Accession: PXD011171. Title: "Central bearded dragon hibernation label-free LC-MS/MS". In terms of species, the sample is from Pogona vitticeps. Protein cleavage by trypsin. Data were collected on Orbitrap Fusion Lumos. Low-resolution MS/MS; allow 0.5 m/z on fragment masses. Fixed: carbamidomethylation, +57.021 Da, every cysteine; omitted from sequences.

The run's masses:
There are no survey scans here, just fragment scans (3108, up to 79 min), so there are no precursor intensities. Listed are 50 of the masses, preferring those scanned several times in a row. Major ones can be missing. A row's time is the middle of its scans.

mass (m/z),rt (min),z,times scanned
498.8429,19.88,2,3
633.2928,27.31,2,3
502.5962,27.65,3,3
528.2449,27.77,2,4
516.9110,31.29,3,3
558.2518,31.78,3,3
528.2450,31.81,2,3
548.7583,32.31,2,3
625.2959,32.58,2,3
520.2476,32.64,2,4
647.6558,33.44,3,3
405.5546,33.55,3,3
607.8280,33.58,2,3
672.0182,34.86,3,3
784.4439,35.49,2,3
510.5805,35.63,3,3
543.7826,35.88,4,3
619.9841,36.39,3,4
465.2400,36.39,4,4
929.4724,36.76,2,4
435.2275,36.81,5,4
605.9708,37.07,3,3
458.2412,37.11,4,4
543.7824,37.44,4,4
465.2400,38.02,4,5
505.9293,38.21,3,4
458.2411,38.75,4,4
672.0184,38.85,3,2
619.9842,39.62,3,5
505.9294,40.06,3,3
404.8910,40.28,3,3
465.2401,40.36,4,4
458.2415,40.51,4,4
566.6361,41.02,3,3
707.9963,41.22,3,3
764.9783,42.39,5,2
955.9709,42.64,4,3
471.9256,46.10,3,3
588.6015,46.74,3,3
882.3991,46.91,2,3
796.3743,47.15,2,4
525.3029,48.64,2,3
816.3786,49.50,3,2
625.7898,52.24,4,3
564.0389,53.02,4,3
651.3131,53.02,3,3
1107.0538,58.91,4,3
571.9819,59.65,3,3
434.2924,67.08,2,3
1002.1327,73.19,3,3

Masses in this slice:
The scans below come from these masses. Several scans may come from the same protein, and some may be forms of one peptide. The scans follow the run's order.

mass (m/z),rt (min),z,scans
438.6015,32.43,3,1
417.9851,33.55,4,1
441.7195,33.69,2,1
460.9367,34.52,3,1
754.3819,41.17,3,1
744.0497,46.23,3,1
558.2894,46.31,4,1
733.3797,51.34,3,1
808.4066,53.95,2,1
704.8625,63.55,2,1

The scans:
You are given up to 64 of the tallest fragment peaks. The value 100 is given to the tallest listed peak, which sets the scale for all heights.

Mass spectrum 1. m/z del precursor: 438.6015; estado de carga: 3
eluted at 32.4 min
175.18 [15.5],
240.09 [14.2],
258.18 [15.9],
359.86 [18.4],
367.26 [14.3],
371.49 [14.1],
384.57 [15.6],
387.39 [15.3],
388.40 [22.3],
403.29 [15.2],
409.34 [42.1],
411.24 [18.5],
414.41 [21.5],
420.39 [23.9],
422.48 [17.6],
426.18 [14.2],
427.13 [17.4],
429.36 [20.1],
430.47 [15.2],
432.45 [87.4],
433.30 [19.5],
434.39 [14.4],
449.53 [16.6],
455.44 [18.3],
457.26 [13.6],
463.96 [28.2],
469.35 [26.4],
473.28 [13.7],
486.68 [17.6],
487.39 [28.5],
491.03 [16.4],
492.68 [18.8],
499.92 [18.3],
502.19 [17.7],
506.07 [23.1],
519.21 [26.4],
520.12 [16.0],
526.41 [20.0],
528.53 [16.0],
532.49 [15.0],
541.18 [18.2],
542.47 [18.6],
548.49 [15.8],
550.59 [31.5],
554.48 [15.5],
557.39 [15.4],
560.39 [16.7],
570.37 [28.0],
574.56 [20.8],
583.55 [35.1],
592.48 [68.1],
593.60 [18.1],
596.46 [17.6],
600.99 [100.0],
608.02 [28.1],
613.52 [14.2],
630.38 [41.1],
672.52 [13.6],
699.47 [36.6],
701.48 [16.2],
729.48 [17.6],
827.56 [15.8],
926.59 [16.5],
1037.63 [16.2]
Peak identities: 388.40 -> y3+ +LQK, 487.39 -> y4+ +V, 550.59 -> y9++, 600.99 -> y10++ +T, 570.37 -> b5+, 699.47 -> b6+ +E, 827.56 -> b7+ +K, 926.59 -> b8+ +V, 258.18 -> y2-NH3+, 469.35 -> y4-H2O+, 414.41 -> b7++ or a4+
Peptide: LTRAQEKVLQK
ID confidence: secure

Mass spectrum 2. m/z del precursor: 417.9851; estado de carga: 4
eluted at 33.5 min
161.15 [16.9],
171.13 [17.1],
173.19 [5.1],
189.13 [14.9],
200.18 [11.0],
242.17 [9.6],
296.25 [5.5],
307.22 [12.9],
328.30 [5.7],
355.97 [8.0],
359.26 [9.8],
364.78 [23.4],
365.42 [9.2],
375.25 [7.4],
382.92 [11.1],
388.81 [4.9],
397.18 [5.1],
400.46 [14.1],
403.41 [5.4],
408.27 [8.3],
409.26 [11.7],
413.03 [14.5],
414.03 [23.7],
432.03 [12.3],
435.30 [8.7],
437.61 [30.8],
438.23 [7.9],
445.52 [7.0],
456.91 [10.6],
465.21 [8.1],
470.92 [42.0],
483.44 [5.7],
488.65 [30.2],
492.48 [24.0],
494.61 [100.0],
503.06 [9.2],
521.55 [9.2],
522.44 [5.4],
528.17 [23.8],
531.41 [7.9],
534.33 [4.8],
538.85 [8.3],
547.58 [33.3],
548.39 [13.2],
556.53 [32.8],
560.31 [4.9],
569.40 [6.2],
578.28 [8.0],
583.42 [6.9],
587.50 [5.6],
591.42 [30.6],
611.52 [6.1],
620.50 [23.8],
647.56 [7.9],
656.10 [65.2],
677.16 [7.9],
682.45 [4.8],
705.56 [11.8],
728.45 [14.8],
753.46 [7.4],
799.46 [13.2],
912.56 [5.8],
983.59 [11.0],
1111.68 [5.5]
Peak identities: 307.22 -> y2+ +CK, 435.30 -> y3+ +K, 534.33 -> y4+ +V, 591.42 -> y5+ +G, 296.25 -> y5++, 728.45 -> y6+ +H, 364.78 -> y6++, 799.46 -> y7+ +A, 400.46 -> y7++, 912.56 -> y8+ +L, 456.91 -> y8++, 983.59 -> y9+ +A, 492.48 -> y9++, 1111.68 -> y10+ +Q, 556.53 -> y10++, 620.50 -> y11++ +K, 656.10 -> y12++ +A, 437.61 -> y12+++, 705.56 -> y13++ +V, 470.92 -> y13+++, 494.61 -> y14+++ +A, 528.17 -> y15+++ +T, 189.13 -> b2+ +ST, 359.26 -> b4+ +AV, 171.13 -> b2-H2O+, 242.17 -> b3-H2O+, 161.15 -> a2+
Peptide: STAVAKQALAHGVKCK
ID confidence: secure

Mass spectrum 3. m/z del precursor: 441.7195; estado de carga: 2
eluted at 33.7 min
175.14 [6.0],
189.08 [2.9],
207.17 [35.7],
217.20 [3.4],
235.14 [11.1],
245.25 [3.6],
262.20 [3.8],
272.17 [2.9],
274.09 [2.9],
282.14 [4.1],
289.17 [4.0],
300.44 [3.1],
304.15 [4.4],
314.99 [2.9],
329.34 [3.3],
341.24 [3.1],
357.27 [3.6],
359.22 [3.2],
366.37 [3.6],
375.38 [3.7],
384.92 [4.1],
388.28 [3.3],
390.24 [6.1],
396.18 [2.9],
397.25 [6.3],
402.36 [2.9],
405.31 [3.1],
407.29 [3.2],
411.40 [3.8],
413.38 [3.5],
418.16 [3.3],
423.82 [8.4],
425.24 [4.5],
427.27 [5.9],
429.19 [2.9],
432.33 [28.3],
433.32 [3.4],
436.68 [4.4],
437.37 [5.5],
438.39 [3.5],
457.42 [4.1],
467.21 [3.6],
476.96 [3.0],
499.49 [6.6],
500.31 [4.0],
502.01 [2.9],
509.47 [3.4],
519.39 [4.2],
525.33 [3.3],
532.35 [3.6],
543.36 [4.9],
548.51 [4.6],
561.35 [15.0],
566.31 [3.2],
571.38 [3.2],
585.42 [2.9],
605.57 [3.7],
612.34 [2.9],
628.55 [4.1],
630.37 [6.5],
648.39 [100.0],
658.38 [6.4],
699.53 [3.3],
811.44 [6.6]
Peak identities: 175.14 -> y1+ +R, 262.20 -> y2+ +S, 375.38 -> y3+ +I, 432.33 -> y4+ +G, 561.35 -> y5+ +E, 648.39 -> y6+ +S, 811.44 -> y7+ +Y, 235.14 -> b2+ +AY, 357.27 -> y3-H2O+, 543.36 -> y5-H2O+, 630.37 -> y6-H2O+, 304.15 -> b3-H2O+, 207.17 -> a2+, 433.32 -> y4+ isotope
Peptide: AYSEGISR
ID confidence: secure

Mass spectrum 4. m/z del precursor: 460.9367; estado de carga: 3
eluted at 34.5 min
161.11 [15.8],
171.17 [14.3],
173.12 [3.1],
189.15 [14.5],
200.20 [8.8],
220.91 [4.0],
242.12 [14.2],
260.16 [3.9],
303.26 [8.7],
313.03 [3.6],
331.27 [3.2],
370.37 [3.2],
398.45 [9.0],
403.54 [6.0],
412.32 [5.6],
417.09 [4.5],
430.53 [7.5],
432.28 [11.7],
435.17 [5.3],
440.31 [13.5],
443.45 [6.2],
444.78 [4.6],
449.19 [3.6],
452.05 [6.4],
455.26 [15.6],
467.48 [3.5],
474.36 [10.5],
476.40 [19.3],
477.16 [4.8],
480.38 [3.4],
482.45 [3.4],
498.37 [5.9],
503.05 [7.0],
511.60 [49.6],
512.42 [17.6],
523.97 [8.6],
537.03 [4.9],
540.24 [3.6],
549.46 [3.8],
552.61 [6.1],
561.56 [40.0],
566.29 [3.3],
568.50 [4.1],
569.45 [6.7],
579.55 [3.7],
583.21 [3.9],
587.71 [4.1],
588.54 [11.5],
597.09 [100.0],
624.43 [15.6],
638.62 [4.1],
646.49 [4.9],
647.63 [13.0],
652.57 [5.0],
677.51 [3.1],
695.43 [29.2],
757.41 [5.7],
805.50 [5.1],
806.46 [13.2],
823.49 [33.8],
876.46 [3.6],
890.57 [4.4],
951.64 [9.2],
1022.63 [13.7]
Compared with scan 2, this peptide measures about 288.12 Da lighter. Shared peaks include that scan's b2+. Moved by the same mass: that scan's y5+ to 303.26 (y3+ here), y6+ to 440.31 (y4+ here), y8+ to 624.43 (y6+ here), y9+ to 695.43 (y7+ here), y10+ to 823.49 (y8+ here).
Peak identities: 303.26 -> y3+ +GVK, 440.31 -> y4+ +H, 624.43 -> y6+ +LA, 695.43 -> y7+ +A, 823.49 -> y8+ +Q, 951.64 -> y9+ +K, 476.40 -> y9++, 1022.63 -> y10+ +A, 511.60 -> y10++, 561.56 -> y11++ +V, 597.09 -> y12++ +A, 398.45 -> y12+++, 647.63 -> y13++ +T, 432.28 -> y13+++, 189.15 -> b2+ +ST, 260.16 -> b3+ +A, 757.41 -> b8+, 568.50 -> b12++, 806.46 -> y8-NH3+, 171.17 -> b2-H2O+, 242.12 -> b3-H2O+, 161.11 -> a2+, 331.27 -> a4+, 455.26 -> precursor-H2O+++
Peptide: STAVAKQALAHGVK
ID confidence: secure

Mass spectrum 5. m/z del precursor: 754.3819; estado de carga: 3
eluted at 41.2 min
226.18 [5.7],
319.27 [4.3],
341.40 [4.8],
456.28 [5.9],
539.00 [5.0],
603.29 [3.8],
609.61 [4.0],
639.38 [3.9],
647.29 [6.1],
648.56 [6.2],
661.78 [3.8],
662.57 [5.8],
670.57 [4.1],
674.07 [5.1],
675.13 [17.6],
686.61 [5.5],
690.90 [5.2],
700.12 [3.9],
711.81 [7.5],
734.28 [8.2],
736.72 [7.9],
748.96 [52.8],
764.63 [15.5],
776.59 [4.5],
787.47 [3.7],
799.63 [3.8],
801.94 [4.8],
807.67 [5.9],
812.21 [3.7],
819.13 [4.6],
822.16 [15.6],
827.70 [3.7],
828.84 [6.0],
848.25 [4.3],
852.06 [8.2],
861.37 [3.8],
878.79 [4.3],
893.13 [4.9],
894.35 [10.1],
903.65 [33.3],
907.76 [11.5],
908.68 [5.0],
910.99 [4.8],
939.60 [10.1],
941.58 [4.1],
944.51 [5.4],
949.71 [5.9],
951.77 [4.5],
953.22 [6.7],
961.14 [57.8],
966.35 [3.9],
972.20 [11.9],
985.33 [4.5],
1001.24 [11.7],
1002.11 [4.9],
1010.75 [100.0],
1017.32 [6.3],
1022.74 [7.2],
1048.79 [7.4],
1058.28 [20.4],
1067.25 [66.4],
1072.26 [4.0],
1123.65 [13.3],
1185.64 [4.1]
Peak identities: 319.27 -> y3+ +TAK, 647.29 -> y6+ +SLQ, 776.59 -> y7+ +E, 939.60 -> y8+ +Y, 764.63 -> y13++, 822.16 -> y14++ +D, 903.65 -> y15++ +Y, 961.14 -> y16++ +D, 1010.75 -> y17++ +V, 1067.25 -> y18++ +L, 341.40 -> b3+ +KLV, 456.28 -> b4+ +D, 1185.64 -> b10+, 907.76 -> b15++, 972.20 -> b16++ +Q, 1022.74 -> b17++ +T, 894.35 -> y15-H2O++, 734.28 -> b6+ or b12-H2O++, 1058.28 -> b18++ or y18-H2O++
Peptide: KLVDYDSARHHYESLQTAK
ID confidence: secure

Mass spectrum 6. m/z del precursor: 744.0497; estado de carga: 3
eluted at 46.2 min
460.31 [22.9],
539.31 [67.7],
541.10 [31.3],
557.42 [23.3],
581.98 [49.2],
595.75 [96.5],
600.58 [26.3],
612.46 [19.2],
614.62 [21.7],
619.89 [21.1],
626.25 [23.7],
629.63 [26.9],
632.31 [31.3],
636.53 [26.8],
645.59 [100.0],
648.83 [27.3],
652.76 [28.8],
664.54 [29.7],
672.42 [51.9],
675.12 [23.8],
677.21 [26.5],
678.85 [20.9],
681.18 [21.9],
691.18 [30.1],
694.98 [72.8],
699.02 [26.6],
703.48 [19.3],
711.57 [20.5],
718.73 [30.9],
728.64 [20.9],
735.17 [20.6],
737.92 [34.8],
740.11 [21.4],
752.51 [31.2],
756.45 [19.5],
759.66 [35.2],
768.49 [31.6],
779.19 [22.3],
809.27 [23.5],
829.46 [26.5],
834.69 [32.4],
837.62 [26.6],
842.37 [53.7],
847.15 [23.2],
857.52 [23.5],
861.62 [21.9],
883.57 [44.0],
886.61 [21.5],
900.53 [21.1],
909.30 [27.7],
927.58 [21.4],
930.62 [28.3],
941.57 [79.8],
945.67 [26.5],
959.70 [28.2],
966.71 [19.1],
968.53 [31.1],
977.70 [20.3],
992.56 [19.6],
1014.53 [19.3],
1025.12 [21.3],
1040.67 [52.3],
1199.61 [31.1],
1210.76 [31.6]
Peak identities: 460.31 -> y4+, 672.42 -> y6+ +PD, 842.37 -> y8+ +VA, 941.57 -> y9+ +V, 1040.67 -> y10+ +V, 1210.76 -> y12+ +GL, 612.46 -> b6+, 883.57 -> b9+ +AAE, 539.31 -> b11++ +HG, 595.75 -> b12++ +L, 645.59 -> b13++ +V, 694.98 -> b14++ +V, 636.53 -> b13-H2O++, 927.58 -> b19-H2O++, 992.56 -> a10+
Peptide: AGFHQAAAEHGLVVVAPDTSPR
ID confidence: secure

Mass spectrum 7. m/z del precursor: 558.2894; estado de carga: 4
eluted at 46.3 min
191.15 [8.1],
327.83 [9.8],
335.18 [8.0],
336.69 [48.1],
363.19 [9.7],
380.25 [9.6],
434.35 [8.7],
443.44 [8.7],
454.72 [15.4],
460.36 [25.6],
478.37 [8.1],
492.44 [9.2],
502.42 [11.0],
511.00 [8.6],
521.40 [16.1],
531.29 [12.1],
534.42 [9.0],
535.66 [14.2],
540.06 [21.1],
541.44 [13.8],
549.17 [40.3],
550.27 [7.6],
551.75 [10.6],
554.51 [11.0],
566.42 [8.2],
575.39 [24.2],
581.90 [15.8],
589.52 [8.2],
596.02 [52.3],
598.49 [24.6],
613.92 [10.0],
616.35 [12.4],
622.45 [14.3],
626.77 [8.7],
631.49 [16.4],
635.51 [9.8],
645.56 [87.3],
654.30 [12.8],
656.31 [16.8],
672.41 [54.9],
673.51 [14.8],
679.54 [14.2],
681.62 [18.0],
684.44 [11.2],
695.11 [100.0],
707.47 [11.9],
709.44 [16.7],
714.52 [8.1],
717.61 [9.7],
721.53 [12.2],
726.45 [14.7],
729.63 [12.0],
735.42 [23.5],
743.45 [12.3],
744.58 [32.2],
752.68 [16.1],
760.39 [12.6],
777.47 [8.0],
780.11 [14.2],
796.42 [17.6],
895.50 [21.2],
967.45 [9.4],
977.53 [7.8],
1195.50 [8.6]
The same neutral mass as scan 6, at another charge and at about the same time. The peaks in common include scan 6's b12++, b13++, b14++, y4+ and y6+.
Peak identities: 460.36 -> y4+, 575.39 -> y5+ +D, 672.41 -> y6+ +P, 336.69 -> y6++, 743.45 -> y7+ +A, 541.44 -> b5+, 596.02 -> b12++, 645.56 -> b13++ +V, 695.11 -> b14++ +V, 744.58 -> b15++ +V, 780.11 -> b16++ +A, 726.45 -> y7-NH3+ or a8+, 673.51 -> y6+ isotope
Peptide: AGFHQAAAEHGLVVVAPDTSPR
ID confidence: secure

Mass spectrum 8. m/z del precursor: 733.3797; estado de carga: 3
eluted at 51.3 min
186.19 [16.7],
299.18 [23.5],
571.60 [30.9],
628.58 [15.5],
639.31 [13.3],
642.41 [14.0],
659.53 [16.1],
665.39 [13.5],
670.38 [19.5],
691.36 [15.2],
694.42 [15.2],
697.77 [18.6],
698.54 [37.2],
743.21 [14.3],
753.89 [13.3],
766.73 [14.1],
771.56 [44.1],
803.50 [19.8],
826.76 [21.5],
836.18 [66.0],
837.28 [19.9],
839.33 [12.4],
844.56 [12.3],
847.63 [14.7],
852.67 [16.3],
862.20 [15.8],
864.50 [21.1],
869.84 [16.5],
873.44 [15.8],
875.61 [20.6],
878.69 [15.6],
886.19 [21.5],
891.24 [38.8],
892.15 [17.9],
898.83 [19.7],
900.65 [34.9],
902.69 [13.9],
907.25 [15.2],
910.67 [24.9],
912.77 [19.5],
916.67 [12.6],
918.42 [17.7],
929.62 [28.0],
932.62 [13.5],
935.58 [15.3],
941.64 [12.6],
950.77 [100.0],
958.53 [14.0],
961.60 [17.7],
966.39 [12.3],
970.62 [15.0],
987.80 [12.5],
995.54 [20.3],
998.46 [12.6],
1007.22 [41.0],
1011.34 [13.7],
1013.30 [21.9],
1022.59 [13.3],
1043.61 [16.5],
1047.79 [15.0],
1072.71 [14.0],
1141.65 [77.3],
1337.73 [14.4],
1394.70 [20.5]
Peak identities: 929.62 -> y7+, 1141.65 -> y9+ +PD, 571.60 -> y9++, 1337.73 -> y11+ +PV, 1394.70 -> y12+ +G, 697.77 -> y12++, 771.56 -> y13++ +F, 836.18 -> y14++ +E, 950.77 -> y16++ +TQ, 1007.22 -> y17++ +L, 186.19 -> b2+ +NA, 299.18 -> b3+ +L, 958.53 -> b9+, 891.24 -> y15-H2O++, 639.31 -> b6-H2O+
Peptide: NALTQEFGPVPDTARYYKK
ID confidence: secure

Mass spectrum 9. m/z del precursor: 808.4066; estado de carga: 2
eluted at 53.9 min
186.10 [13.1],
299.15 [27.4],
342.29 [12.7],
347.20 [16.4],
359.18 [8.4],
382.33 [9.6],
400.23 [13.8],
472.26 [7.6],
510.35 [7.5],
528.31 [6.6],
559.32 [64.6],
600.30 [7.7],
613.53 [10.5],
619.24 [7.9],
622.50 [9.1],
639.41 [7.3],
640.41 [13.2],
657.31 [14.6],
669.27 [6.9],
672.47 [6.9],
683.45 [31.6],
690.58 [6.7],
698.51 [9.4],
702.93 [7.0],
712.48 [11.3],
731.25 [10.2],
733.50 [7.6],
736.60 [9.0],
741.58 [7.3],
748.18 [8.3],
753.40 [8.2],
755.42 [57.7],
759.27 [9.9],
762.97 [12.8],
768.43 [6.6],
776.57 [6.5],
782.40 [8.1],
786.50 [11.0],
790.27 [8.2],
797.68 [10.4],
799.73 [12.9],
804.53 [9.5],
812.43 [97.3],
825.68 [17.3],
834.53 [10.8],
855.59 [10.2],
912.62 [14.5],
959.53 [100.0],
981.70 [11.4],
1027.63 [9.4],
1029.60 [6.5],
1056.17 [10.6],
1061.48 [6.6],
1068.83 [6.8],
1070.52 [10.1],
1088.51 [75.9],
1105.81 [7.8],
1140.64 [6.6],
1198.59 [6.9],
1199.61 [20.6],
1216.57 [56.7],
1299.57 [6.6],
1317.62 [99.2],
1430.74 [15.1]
Relative to scan 8, this peptide measures about 582.32 Da lighter. Shared peaks include that scan's b2+ and b3+. Moved by the same mass: scan 8's y7+ to 347.20 (y3+ here), y9+ to 559.32 (y5+ here), y11+ to 755.42 (y7+ here), y12+ to 812.43 (y8+ here).
Peak identities: 347.20 -> y3+ +TAR, 559.32 -> y5+ +PD, 755.42 -> y7+ +PV, 812.43 -> y8+ +G, 959.53 -> y9+ +F, 1088.51 -> y10+ +E, 1216.57 -> y11+ +Q, 1317.62 -> y12+ +T, 1430.74 -> y13+ +L, 186.10 -> b2+ +NA, 299.15 -> b3+ +L, 400.23 -> b4+ +T, 528.31 -> b5+ +Q, 657.31 -> b6+ +E, 804.53 -> b7+ +F, 1070.52 -> y10-H2O+, 1198.59 -> y11-H2O+, 1199.61 -> y11-NH3+, 1299.57 -> y12-H2O+, 382.33 -> b4-H2O+, 510.35 -> b5-H2O+, 639.41 -> b6-H2O+, 1029.60 -> a10+, 640.41 -> y6-H2O+ or b6-NH3+, 799.73 -> precursor-H2O++
Peptide: NALTQEFGPVPDTAR
ID confidence: secure

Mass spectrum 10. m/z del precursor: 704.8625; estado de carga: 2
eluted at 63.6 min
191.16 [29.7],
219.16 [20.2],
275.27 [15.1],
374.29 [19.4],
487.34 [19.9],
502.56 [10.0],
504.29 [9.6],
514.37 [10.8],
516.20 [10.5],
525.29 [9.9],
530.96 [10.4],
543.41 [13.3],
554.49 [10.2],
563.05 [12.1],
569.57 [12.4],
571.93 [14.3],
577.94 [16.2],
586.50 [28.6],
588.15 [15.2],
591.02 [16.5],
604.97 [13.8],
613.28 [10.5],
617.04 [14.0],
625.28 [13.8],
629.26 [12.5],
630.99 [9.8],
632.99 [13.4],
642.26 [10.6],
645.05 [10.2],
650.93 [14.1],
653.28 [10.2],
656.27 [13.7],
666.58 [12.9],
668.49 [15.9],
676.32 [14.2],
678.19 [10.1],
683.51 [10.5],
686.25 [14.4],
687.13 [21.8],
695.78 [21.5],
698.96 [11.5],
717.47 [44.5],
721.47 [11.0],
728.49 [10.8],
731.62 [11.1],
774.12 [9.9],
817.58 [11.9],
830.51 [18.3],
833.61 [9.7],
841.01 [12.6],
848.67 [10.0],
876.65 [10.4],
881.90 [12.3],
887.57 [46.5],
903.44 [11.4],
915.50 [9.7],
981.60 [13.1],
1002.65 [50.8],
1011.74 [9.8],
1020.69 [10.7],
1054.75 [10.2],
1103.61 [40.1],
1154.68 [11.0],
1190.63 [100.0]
Peak identities: 275.27 -> y3+ +GAK, 374.29 -> y4+ +V, 487.34 -> y5+ +L, 586.50 -> y6+ +V, 717.47 -> y7+ +M, 830.51 -> y8+ +L, 887.57 -> y9+ +G, 1002.65 -> y10+ +D, 1103.61 -> y11+ +T, 1190.63 -> y12+ +S, 219.16 -> b2+ +SM, 504.29 -> b5-H2O+, 191.16 -> a2+, 695.78 -> precursor-H2O++
Peptide: SMSTDGLMVLVGAK
ID confidence: secure

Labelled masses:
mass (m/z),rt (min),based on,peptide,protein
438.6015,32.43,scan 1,LTRAQEKVLQK,BIN1
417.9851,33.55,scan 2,STAVAKQALAHGVKCK,ACO2
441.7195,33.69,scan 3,AYSEGISR,Citrate synthase (A0A6J0SWI3)
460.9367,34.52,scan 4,STAVAKQALAHGVK,ACO2
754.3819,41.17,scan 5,KLVDYDSARHHYESLQTAK,BIN1
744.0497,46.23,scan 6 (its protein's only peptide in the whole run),AGFHQAAAEHGLVVVAPDTSPR,ESD (rests on one peptide)
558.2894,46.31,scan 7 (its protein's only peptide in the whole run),AGFHQAAAEHGLVVVAPDTSPR,ESD (rests on one peptide)
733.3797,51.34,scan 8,NALTQEFGPVPDTARYYKK,ACO2
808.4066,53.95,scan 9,NALTQEFGPVPDTAR,ACO2
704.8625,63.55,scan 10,SMSTDGLMVLVGAK,Citrate synthase (A0A6J0SWI3)

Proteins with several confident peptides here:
- Scans 1 and 5: 2 peptides of Myc box-dependent-interacting protein 1 isoform X1 (BIN1, A0ABM5F7G4). These scans cover residues 21-31 and 145-163 of its 619 residues.
- Scans 2, 4, 8 and 9: 4 peptides of Aconitate hydratase, mitochondrial (ACO2, A0A6J0T4R1). These scans cover residues 398-413 and 636-654 of its 783 residues.
- Scans 3 and 10: 2 peptides of Citrate synthase (CS, A0A6J0SWI3). These scans cover residues 190-197 and 457-470 of its 472 residues.